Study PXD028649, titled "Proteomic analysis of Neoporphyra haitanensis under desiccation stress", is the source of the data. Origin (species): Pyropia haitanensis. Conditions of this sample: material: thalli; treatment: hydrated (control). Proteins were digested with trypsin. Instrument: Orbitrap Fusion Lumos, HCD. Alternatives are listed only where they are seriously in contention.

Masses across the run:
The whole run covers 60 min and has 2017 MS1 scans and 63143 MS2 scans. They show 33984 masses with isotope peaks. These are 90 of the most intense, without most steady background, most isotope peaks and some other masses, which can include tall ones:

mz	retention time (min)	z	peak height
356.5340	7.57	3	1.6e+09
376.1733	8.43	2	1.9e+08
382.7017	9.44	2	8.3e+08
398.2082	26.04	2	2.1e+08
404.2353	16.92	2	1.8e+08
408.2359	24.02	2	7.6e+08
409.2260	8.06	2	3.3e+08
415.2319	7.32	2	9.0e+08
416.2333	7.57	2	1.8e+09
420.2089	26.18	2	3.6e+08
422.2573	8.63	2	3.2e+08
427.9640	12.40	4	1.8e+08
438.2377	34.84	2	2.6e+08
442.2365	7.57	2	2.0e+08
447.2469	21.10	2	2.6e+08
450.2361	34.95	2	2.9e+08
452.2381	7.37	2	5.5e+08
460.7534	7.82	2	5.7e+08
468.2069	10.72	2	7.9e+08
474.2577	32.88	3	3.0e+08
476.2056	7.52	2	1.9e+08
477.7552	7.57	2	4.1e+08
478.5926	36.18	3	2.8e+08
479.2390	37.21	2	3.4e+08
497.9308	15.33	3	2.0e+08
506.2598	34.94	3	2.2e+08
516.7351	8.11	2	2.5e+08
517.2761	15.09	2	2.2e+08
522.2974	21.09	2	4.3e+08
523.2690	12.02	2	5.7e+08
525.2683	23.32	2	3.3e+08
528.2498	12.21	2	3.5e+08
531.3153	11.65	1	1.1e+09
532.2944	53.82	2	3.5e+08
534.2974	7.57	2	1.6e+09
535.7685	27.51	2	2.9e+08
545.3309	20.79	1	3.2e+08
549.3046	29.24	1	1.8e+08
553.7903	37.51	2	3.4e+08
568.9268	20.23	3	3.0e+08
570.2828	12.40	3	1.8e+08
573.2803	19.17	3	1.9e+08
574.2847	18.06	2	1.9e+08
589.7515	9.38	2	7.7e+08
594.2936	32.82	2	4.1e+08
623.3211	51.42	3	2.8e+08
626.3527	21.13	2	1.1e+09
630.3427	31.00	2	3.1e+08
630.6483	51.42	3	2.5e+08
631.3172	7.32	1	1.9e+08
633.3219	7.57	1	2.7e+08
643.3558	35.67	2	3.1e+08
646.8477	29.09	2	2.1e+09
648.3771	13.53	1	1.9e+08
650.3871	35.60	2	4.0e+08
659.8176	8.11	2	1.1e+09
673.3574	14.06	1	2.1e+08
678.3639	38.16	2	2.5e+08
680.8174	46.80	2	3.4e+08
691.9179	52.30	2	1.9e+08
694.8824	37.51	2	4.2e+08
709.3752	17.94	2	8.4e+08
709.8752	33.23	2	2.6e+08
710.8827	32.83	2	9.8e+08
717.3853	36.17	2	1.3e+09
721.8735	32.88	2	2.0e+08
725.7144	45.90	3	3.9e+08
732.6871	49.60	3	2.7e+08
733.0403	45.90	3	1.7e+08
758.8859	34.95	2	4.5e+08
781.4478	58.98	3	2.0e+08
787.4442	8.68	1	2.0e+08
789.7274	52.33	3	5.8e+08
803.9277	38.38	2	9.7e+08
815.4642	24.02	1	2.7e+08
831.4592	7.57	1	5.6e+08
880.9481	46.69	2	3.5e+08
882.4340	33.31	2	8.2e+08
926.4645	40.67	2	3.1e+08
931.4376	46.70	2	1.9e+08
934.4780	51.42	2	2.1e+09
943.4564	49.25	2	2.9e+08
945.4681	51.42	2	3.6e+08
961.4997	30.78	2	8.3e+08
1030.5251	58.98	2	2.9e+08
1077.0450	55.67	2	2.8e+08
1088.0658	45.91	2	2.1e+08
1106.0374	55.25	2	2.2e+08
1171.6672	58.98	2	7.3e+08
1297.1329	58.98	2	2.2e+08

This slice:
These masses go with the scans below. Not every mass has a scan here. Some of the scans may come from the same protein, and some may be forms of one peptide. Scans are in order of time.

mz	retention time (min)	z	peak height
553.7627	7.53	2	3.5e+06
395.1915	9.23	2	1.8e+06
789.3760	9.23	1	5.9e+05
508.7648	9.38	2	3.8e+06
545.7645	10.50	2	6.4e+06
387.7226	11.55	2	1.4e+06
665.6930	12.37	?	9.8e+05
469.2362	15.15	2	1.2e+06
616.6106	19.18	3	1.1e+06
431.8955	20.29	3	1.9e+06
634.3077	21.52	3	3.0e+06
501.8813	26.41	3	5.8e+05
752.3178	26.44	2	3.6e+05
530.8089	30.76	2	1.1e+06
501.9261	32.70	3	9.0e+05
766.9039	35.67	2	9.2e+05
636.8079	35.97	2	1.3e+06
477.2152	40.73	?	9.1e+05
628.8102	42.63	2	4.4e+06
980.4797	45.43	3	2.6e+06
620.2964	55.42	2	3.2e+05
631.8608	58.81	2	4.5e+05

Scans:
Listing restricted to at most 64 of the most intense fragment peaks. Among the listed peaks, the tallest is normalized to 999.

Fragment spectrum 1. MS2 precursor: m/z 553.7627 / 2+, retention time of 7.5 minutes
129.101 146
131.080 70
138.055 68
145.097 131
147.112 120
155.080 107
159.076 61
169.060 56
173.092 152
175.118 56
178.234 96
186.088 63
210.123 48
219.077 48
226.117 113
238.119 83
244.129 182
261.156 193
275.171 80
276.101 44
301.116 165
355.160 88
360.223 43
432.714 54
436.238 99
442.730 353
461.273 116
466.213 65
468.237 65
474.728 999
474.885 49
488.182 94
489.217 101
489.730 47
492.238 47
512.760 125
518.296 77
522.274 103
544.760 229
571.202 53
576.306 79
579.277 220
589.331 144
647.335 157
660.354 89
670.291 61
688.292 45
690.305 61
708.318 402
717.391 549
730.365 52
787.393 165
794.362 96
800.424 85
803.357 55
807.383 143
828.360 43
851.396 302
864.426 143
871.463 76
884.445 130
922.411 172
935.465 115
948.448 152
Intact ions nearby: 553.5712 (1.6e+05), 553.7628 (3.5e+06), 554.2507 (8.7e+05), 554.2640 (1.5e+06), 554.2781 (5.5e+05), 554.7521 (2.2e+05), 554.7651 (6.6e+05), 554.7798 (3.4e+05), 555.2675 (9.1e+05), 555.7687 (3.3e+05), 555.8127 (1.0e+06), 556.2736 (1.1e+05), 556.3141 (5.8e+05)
Explained peaks: 147.112 -> y1, 261.156 -> y2, 360.223 -> y3, 461.273 -> y4, 576.306 -> y5, 647.335 -> y6, 794.362 -> y7, 851.396 -> y8, 948.448 -> y9, 474.728 -> y9 2+, 159.076 -> b2, 129.101 -> y1-H2O, 244.129 -> y2-NH3, 787.393 -> y8-CH4SO, 884.445 -> y9-CH4SO, 442.730 -> y9-CH4SO 2+, 466.213 -> y9-NH3 2+, 238.119 -> b3-H2O, 828.360 -> b9-H2O, 131.080 -> a2, 544.760 -> precursor-H2O 2+, 276.101 -> GM[Oxidation]A internal, 488.182 -> PGM[Oxidation]AD internal
Plausible peptides: {"GTPGM[Oxidation]ADTVNK": "99%"}

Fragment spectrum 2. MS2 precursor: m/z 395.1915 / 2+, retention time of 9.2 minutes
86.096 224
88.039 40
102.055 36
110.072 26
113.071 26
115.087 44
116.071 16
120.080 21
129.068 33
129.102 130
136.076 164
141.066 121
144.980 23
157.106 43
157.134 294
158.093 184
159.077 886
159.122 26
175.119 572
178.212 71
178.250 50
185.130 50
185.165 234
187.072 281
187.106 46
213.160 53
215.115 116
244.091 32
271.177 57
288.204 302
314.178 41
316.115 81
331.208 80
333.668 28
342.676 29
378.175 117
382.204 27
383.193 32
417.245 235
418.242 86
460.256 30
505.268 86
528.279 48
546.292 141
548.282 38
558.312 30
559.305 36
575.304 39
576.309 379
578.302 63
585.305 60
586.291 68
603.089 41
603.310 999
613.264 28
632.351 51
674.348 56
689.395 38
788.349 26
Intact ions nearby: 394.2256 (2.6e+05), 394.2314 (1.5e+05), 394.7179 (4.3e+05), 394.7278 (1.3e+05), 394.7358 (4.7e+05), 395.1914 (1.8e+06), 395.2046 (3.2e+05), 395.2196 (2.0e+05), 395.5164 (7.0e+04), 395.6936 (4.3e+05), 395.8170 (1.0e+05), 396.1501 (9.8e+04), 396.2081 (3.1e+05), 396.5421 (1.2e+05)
Explained peaks: 175.119 -> y1, 288.204 -> y2, 417.245 -> y3, 546.292 -> y4, 603.310 -> y5, 674.348 -> y6, 187.072 -> b2, 244.091 -> b3, 158.093 -> y1-NH3, 271.177 -> y2-NH3, 528.279 -> y4-H2O, 585.305 -> y5-H2O, 88.039 -> a1, 159.077 -> a2, 129.068 -> AG internal, 316.115 -> GEE internal, 86.096 -> L/I immonium, 102.055 -> E immonium
Plausible peptides: {"DAGEELR": "99%"}

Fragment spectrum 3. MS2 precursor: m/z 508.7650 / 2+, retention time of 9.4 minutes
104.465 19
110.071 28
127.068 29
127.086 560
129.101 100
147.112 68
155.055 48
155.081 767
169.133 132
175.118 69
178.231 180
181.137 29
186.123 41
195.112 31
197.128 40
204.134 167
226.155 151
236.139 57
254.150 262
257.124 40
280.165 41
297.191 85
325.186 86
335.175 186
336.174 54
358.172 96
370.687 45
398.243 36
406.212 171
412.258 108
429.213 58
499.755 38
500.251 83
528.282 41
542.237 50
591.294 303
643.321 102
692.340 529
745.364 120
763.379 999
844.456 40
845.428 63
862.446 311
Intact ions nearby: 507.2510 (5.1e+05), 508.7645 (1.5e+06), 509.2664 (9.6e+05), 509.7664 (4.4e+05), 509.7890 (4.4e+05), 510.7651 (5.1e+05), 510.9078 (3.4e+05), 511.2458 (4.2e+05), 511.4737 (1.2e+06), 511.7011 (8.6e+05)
Explained peaks: 147.112 -> y1, 204.134 -> y2, 335.175 -> y3, 406.212 -> y4, 591.294 -> y6, 692.340 -> y7, 763.379 -> y8, 862.446 -> y9, 155.081 -> b2, 254.150 -> b3, 325.186 -> b4, 129.101 -> y1-H2O, 186.123 -> y2-H2O, 745.364 -> y8-H2O, 845.428 -> y9-NH3, 236.139 -> b3-H2O, 127.086 -> a2, 226.155 -> a3, 297.191 -> a4, 499.755 -> precursor-H2O 2+, 500.251 -> precursor-NH3 2+, 169.133 -> PV-CO internal, 197.128 -> PV internal, 257.124 -> GQA internal, 358.172 -> ATGQ internal
Plausible peptides: {"GPVATGQAMGK": "99%"}

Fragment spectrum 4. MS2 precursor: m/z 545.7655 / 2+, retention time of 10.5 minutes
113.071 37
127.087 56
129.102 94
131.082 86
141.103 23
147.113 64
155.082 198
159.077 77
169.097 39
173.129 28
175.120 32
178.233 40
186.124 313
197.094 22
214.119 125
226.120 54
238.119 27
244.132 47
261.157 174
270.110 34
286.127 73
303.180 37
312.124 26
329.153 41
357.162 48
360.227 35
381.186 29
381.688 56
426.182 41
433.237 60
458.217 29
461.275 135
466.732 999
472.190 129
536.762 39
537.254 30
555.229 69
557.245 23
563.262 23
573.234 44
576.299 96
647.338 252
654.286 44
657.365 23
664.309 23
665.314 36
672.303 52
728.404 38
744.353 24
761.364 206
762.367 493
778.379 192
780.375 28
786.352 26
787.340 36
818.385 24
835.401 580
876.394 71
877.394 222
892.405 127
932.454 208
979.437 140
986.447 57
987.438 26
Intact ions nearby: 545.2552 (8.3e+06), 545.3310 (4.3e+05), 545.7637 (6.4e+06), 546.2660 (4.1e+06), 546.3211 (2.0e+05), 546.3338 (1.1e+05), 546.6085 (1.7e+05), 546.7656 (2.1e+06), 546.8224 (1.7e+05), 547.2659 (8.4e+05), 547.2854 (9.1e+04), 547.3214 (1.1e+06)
Relative to scan 1, this peptide measures about 15.99 Da lighter. Shared peaks include that scan's b2, y1, y2, y3, y4, y5 and y6. Shifted by that mass, divided by the ion's charge: scan 1's y7 to 778.379, y8 to 835.401, y9 to 932.454, y9 2+ to 466.732.
Explained peaks: 147.113 -> y1, 261.157 -> y2, 360.227 -> y3, 461.275 -> y4, 576.299 -> y5, 647.338 -> y6, 778.379 -> y7, 835.401 -> y8, 932.454 -> y9, 466.732 -> y9 2+, 159.077 -> b2, 129.102 -> y1-H2O, 244.132 -> y2-NH3, 458.217 -> y9-NH3 2+, 238.119 -> b3-H2O, 426.182 -> b5-H2O, 131.082 -> a2, 536.762 -> precursor-H2O 2+, 537.254 -> precursor-NH3 2+, 127.087 -> PG-CO internal, 155.082 -> PG internal, 186.124 -> VN-CO internal, 214.119 -> VN internal, 357.162 -> PGMA internal, 472.190 -> PGMAD internal, 573.234 -> PGMADT internal
Plausible peptides: {"GTPGMADTVNK": "99%"}

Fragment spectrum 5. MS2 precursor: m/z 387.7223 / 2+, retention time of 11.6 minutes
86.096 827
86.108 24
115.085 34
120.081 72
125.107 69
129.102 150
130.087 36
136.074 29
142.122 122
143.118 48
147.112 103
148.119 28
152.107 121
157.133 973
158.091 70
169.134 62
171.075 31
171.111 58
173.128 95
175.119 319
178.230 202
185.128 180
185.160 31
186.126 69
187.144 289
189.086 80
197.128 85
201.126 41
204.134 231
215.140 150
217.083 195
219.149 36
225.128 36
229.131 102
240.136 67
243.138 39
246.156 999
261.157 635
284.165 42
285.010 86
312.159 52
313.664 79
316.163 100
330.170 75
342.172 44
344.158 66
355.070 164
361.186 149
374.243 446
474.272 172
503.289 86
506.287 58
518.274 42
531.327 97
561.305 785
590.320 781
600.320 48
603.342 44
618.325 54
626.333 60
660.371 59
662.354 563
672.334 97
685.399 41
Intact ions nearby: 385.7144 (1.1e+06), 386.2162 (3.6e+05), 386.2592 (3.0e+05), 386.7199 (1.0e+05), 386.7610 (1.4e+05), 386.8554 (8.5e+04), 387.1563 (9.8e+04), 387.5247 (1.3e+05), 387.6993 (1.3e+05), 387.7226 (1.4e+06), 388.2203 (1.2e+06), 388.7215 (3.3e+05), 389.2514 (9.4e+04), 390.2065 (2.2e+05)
Explained peaks: 147.112 -> y1, 204.134 -> y2, 261.157 -> y3, 374.243 -> y4, 503.289 -> y5, 590.320 -> y6, 185.128 -> b2, 129.102 -> y1-H2O, 130.087 -> y1-NH3, 186.126 -> y2-H2O, 243.138 -> y5-H2O 2+, 685.399 -> y7-H2O, 157.133 -> a2, 86.096 -> L/I immonium
Plausible peptides: {"ALSEIGGK": "95%"}

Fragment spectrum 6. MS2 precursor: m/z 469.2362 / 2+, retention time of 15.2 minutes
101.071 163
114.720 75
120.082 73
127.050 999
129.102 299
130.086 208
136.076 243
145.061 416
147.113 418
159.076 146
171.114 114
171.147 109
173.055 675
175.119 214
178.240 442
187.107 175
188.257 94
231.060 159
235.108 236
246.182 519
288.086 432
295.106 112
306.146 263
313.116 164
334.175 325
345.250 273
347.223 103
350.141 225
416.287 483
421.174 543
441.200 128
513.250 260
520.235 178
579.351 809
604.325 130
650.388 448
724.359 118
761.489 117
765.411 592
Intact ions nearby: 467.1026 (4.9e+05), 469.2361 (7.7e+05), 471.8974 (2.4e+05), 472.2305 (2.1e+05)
Explained peaks: 147.113 -> y1, 246.182 -> y2, 345.250 -> y3, 416.287 -> y4, 579.351 -> y5, 650.388 -> y6, 765.411 -> y7, 173.055 -> b2, 288.086 -> b3, 129.102 -> y1-H2O, 130.086 -> y1-NH3, 145.061 -> a2, 171.114 -> AV internal, 231.060 -> DD internal, 235.108 -> AY internal, 306.146 -> AYA internal, 334.175 -> YAV internal, 421.174 -> DAYA internal, 136.076 -> Y immonium
Plausible peptides: {"GDDAYAVVK": "99%"}

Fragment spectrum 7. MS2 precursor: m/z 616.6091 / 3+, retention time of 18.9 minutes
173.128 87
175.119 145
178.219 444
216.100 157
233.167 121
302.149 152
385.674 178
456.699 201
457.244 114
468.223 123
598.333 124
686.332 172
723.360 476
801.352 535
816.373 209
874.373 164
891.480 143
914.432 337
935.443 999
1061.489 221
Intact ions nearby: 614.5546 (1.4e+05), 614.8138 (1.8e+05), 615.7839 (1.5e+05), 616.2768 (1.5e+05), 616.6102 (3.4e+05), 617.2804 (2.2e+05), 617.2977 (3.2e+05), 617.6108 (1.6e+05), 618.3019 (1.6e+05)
Explained peaks: 175.119 -> y1, 723.360 -> y5, 935.443 -> y7, 468.223 -> y7 2+, 816.373 -> y13 2+, 216.100 -> b2, 456.699 -> b8 2+
Plausible peptides: {"TNKDDSHNPDWNFTR as its M+1 isotope": "75%", "another sequence or form": "25%"}

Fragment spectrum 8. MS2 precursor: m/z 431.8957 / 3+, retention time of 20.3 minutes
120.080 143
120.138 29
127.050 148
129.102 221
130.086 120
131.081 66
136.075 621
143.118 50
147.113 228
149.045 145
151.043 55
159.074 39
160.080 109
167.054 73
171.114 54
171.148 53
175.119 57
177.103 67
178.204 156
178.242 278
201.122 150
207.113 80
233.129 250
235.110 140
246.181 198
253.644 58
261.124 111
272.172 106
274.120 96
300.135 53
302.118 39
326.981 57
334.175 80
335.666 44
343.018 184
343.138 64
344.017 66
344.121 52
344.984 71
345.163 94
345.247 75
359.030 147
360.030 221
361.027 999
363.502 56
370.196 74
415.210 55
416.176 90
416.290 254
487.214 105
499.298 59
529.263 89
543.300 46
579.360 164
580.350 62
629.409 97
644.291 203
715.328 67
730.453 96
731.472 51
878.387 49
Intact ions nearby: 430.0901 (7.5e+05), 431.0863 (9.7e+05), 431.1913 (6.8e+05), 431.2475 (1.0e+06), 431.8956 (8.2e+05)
Against scan 6, this peptide measures about 356.21 Da heavier. The peaks in common include that scan's y1, y2, y3, y4 and y5. Shifted by that mass: scan 6's b2 to 529.263 (b5 here), b3 to 644.291 (b6 here).
Explained peaks: 147.113 -> y1, 246.181 -> y2, 345.247 -> y3, 416.290 -> y4, 579.360 -> y5, 529.263 -> b5, 644.291 -> b6, 715.328 -> b7, 878.387 -> b8, 129.102 -> y1-H2O, 130.086 -> y1-NH3, 201.122 -> a2, 334.175 -> YAV internal, 416.176 -> KGDD internal, 136.075 -> Y immonium
Plausible peptides: {"DLKGDDAYAVVK": "99%"}

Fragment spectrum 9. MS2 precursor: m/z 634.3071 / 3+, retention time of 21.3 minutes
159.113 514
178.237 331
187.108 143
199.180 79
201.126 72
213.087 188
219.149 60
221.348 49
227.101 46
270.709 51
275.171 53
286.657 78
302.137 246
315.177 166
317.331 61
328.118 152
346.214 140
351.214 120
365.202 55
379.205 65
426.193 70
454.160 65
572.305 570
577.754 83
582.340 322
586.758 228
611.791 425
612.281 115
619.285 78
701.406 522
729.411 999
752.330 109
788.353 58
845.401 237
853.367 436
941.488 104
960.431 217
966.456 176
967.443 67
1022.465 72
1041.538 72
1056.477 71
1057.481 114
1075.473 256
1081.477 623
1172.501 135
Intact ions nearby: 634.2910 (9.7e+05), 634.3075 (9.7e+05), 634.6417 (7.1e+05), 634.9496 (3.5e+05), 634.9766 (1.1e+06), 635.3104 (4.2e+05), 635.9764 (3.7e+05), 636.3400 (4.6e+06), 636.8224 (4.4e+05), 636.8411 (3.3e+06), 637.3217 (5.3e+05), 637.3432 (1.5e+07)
Explained peaks: 275.171 -> y2, 346.214 -> y3, 572.305 -> y5, 286.657 -> y5 2+, 845.401 -> y8, 960.431 -> y9, 1075.473 -> y10, 1172.501 -> y11, 586.758 -> y11 2+, 315.177 -> b3, 582.340 -> b6, 729.411 -> b7, 365.202 -> b7 2+, 941.488 -> b9, 577.754 -> y11-H2O 2+, 213.087 -> PD internal, 227.101 -> EP internal
Plausible peptides: {"TGRPLGFPDDGSEPEAQK": "99%"}

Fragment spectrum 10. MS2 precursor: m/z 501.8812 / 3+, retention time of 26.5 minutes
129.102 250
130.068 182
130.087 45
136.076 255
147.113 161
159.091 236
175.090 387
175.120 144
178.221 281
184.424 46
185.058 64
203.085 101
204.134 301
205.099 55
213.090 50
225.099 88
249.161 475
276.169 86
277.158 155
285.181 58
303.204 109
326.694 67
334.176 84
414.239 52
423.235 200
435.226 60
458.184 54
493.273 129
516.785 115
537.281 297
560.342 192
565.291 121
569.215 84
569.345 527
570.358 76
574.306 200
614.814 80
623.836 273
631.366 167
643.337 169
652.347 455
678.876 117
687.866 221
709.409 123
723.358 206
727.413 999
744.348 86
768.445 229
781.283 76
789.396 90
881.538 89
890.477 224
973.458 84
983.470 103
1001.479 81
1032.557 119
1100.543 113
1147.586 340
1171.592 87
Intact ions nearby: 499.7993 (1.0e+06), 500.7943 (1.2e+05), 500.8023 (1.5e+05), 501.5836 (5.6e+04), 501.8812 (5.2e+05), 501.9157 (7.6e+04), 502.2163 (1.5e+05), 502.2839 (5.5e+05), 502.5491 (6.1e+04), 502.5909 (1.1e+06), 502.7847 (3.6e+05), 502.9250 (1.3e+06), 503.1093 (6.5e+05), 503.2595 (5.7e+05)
Explained peaks: 175.120 -> y1, 276.169 -> y2, 423.235 -> y3, 537.281 -> y4, 723.358 -> y5, 781.283 -> b7, 159.091 -> W immonium
Plausible peptides: {"DDSHNPDWNFTR": "90%"}

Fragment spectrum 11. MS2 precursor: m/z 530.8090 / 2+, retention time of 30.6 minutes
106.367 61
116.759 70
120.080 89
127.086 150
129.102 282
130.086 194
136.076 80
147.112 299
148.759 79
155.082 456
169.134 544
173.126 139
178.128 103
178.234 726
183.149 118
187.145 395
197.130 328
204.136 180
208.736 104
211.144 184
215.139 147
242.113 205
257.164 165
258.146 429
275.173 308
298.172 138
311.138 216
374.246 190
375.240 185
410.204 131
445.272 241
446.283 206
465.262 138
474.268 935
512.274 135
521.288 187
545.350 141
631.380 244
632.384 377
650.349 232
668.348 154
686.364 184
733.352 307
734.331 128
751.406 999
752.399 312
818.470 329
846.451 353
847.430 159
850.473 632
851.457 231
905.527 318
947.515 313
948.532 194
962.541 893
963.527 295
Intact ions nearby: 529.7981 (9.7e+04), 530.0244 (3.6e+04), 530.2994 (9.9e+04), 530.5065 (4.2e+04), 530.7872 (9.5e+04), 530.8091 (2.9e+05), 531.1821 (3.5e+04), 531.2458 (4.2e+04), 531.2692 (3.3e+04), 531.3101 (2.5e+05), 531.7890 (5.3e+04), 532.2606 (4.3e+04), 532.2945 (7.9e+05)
Explained peaks: 147.112 -> y1, 204.136 -> y2, 650.349 -> y6, 751.406 -> y7, 850.473 -> y8, 947.515 -> y9, 474.268 -> y9 2+, 211.144 -> b2, 129.102 -> y1-H2O, 130.086 -> y1-NH3, 465.262 -> y9-H2O 2+, 183.149 -> a2
Plausible peptides: {"IPVTTTLMGK": "95%"}

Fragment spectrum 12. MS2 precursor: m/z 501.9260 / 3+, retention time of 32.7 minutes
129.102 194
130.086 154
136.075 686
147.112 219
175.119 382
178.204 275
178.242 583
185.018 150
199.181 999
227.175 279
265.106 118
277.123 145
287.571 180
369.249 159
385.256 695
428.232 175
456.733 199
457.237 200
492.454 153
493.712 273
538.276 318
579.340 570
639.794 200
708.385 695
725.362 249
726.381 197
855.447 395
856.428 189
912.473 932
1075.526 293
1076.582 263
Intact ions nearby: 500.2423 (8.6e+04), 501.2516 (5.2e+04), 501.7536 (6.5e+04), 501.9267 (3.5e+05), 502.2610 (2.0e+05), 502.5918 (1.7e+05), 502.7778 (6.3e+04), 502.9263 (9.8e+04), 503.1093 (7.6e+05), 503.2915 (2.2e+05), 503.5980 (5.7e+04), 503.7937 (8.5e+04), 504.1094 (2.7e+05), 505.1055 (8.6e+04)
Explained peaks: 175.119 -> y1, 385.256 -> y3, 579.340 -> y5, 708.385 -> y6, 855.447 -> y7, 428.232 -> y7 2+, 912.473 -> y8, 456.733 -> y8 2+, 1075.526 -> y9, 538.276 -> y9 2+, 227.175 -> b2, 199.181 -> a2, 136.075 -> Y immonium, 457.237 -> y8 2+ 13C
Plausible peptides: {"ILSDYGFEGHPLR": "99%"}

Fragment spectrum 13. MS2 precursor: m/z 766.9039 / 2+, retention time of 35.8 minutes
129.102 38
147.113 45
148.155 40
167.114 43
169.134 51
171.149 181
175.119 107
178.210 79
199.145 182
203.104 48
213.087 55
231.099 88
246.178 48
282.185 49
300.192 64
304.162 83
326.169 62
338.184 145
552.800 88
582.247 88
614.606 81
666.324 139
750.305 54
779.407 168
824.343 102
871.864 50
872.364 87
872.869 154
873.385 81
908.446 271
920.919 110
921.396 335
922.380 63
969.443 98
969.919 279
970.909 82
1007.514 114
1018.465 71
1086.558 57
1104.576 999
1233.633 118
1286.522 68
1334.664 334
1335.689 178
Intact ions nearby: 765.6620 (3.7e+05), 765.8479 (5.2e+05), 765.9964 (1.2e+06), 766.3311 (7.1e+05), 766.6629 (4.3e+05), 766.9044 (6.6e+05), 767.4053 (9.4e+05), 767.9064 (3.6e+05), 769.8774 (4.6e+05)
Explained peaks: 175.119 -> y1, 338.184 -> y2, 666.324 -> y5, 779.407 -> y6, 908.446 -> y7, 1007.514 -> y8, 1104.576 -> y9, 1233.633 -> y10, 1334.664 -> y11, 199.145 -> b2, 300.192 -> b3, 1086.558 -> y9-H2O, 282.185 -> b3-H2O, 171.149 -> a2, 203.104 -> TE-CO internal, 213.087 -> TE-H2O internal, 231.099 -> TE internal
Plausible peptides: {"VVTEPVEIAQEYR": "99%"}

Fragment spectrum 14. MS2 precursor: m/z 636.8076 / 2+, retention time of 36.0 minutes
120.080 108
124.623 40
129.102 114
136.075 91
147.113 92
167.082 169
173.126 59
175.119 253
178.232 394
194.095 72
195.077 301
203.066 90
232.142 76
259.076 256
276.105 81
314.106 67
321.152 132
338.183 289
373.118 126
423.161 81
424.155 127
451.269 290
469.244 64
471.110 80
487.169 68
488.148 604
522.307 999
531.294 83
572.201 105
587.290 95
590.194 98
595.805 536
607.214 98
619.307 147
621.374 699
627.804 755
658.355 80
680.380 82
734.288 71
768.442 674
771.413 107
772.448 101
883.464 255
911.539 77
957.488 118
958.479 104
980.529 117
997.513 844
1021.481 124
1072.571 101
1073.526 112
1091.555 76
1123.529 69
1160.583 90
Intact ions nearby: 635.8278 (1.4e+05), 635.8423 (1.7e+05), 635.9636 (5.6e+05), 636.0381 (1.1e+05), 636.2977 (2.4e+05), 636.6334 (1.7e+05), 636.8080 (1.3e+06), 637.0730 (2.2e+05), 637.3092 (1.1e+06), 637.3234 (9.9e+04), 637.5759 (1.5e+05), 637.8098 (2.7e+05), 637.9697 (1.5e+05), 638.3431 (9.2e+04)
Explained peaks: 175.119 -> y1, 338.183 -> y2, 451.269 -> y3, 522.307 -> y4, 621.374 -> y5, 768.442 -> y6, 883.464 -> y7, 997.513 -> y8, 276.105 -> b2, 321.152 -> y2-NH3, 259.076 -> b2-NH3, 373.118 -> b3-NH3, 487.169 -> b4-H2O, 488.148 -> b4-NH3, 734.288 -> b6-NH3, 627.804 -> precursor-H2O 2+, 120.080 -> F immonium, 136.075 -> Y immonium
Plausible peptides: {"QM[Oxidation]NDFVALYR": "99%"}

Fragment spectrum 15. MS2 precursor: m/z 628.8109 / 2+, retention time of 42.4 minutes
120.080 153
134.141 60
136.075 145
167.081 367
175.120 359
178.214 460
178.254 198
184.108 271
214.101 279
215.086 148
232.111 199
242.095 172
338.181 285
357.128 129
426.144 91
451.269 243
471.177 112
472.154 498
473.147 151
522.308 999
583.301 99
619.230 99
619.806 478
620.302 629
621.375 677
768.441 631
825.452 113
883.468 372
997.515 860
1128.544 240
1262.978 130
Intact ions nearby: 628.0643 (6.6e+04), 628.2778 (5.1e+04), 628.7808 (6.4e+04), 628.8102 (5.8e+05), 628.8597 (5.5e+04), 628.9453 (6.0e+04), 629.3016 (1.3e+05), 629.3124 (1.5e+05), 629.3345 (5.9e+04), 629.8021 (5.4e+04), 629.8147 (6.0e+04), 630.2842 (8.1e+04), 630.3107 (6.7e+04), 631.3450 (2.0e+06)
Relative to scan 14, the neutral mass is about 15.99 Da lighter. Recurring here: that scan's y1, y2, y3, y4, y5, y6, y7 and y8.
Explained peaks: 175.120 -> y1, 338.181 -> y2, 451.269 -> y3, 522.308 -> y4, 621.375 -> y5, 768.441 -> y6, 883.468 -> y7, 997.515 -> y8, 1128.544 -> y9, 242.095 -> b2-H2O, 357.128 -> b3-NH3, 472.154 -> b4-NH3, 232.111 -> a2, 619.806 -> precursor-H2O 2+, 620.302 -> precursor-NH3 2+, 120.080 -> F immonium, 136.075 -> Y immonium
Plausible peptides: {"QMNDFVALYR": "99%"}

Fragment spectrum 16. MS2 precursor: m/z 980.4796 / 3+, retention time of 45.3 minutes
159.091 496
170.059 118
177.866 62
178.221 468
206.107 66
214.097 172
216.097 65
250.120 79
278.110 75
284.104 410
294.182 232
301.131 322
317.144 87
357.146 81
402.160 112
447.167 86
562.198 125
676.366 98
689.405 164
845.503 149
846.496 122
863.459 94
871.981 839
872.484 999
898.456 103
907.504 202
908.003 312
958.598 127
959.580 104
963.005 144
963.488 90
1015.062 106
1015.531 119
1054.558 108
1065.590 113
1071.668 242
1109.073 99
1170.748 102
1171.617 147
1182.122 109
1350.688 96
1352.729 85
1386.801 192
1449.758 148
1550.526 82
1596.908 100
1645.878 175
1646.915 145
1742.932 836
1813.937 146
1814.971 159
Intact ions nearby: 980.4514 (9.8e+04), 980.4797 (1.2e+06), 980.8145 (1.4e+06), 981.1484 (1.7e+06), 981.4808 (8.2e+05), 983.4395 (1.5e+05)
Explained peaks: 294.182 -> y2, 689.405 -> y6, 845.503 -> y7, 958.598 -> y8, 1071.668 -> y9, 1170.748 -> y10, 1386.801 -> y12, 1645.878 -> y15, 1742.932 -> y16, 871.981 -> y16 2+, 907.504 -> y17 2+, 1109.073 -> y21 2+, 301.131 -> b2, 863.459 -> y16-NH3 2+, 963.005 -> y18-NH3 2+, 284.104 -> b2-NH3, 447.167 -> b3-NH3, 562.198 -> b4-NH3, 216.097 -> SQ internal, 317.144 -> TSQ internal, 159.091 -> W immonium, 872.484 -> y16 2+ 13C, 908.003 -> y17 2+ 13C
Plausible peptides: {"WNYDGSSTSQAPGSDSEVILRPQAVFK": "90%"}

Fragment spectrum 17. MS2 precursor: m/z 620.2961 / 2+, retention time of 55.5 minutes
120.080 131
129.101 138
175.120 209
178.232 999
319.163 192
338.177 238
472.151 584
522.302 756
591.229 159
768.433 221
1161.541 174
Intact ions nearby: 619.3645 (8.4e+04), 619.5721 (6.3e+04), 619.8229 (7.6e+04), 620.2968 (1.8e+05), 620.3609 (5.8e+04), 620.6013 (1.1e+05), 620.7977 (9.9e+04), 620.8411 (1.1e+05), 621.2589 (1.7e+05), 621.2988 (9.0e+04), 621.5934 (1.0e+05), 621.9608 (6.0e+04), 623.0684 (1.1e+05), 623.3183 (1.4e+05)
Against scan 15, this peptide measures about 17.03 Da lighter. Recurring here: that scan's y1, y2, y4 and y6.
Explained peaks: 175.120 -> y1, 338.177 -> y2, 522.302 -> y4, 768.433 -> y6, 472.151 -> b4, 120.080 -> F immonium
Plausible peptides: {"[Gln->pyro-Glu]-QMNDFVALYR": "90%"}

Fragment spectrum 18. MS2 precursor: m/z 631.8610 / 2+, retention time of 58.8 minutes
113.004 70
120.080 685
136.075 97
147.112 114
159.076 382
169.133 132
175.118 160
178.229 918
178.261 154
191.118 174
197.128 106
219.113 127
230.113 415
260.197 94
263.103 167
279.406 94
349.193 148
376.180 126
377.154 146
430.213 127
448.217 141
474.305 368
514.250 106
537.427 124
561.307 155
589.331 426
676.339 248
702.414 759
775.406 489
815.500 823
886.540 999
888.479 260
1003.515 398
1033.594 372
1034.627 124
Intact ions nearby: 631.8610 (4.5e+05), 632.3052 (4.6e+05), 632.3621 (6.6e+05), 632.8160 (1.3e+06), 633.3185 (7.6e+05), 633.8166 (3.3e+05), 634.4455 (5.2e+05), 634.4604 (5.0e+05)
Explained peaks: 175.118 -> y1, 474.305 -> y4, 589.331 -> y5, 702.414 -> y6, 815.500 -> y7, 886.540 -> y8, 1033.594 -> y9, 159.076 -> b2, 230.113 -> b3, 448.217 -> b5, 561.307 -> b6, 430.213 -> b5-H2O, 191.118 -> AF-CO internal, 219.113 -> AF internal, 120.080 -> F immonium
Plausible peptides: {"TGAFALLDSIVR": "99%"}

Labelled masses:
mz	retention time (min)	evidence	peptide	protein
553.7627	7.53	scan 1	GTPGM[Oxidation]ADTVNK	Uncharacterized protein (A0ACC3BRX8)
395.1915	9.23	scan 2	DAGEELR	Uncharacterized protein (A0ACC3C311)
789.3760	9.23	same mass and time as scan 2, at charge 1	DAGEELR	Uncharacterized protein (A0ACC3C311)
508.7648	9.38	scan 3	GPVATGQAMGK	Uncharacterized protein (A0ACC3C311)
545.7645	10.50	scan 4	GTPGMADTVNK	Uncharacterized protein (A0ACC3BRX8)
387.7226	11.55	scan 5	ALSEIGGK	Uncharacterized protein (A0ACC3C311)
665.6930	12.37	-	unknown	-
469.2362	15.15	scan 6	GDDAYAVVK	Uncharacterized protein (A0ACC3CD92)
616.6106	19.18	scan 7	TNKDDSHNPDWNFTR as its M+1 isotope (uncertain)	Uncharacterized protein (A0ACC3CD92), if the peptide is right
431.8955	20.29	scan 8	DLKGDDAYAVVK	Uncharacterized protein (A0ACC3CD92)
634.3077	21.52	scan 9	TGRPLGFPDDGSEPEAQK	Uncharacterized protein (A0ACC3C255)
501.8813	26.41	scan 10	DDSHNPDWNFTR	Uncharacterized protein (A0ACC3CD92)
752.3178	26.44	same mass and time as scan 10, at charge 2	DDSHNPDWNFTR	Uncharacterized protein (A0ACC3CD92)
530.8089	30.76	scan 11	IPVTTTLMGK	ilvB
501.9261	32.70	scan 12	ILSDYGFEGHPLR	Uncharacterized protein (A0ACC3BSH4)
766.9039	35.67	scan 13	VVTEPVEIAQEYR	Uncharacterized protein (A0ACC3BSH4)
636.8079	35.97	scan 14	QM[Oxidation]NDFVALYR	Uncharacterized protein (A0ACC3BRX8)
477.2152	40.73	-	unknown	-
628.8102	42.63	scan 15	QMNDFVALYR	Uncharacterized protein (A0ACC3BRX8)
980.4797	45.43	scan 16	WNYDGSSTSQAPGSDSEVILRPQAVFK	Uncharacterized protein (A0ACC3C255)
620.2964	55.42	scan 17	[Gln->pyro-Glu]-QMNDFVALYR	Uncharacterized protein (A0ACC3BRX8)
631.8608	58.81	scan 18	TGAFALLDSIVR	ilvB

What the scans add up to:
- Scans 1, 4, 14, 15 and 17: 2 peptides of Uncharacterized protein (I4F81_003352, A0ACC3BRX8, Pyropia yezoensis). These scans cover residues 170-180 and 184-193 of its 250 residues.
- Scans 2, 3 and 5: 3 peptides of Uncharacterized protein (I4F81_006802, A0ACC3C311, Pyropia yezoensis). These scans cover residues 43-50 and 271-288 of its 300 residues.
- Scans 6, 8 and 10: 3 peptides of Uncharacterized protein (I4F81_010554, A0ACC3CD92, Pyropia yezoensis). These scans cover residues 14-25 and 37-48 of its 133 residues. Scan 7 may belong here too.
- Scans 9 and 16: 2 peptides of Uncharacterized protein (I4F81_006759, A0ACC3C255, Pyropia yezoensis). These scans cover residues 48-74 and 132-149 of its 767 residues.
- Scans 11 and 18: 2 peptides of Acetolactate synthase large subunit (ilvB, Q1XDF6, Pyropia yezoensis). These scans cover residues 12-23 and 245-254 of its 590 residues.
- Scans 12 and 13: 2 peptides of Uncharacterized protein (I4F81_003136, A0ACC3BSH4, Pyropia yezoensis). These scans cover residues 255-267 and 287-299 of its 330 residues.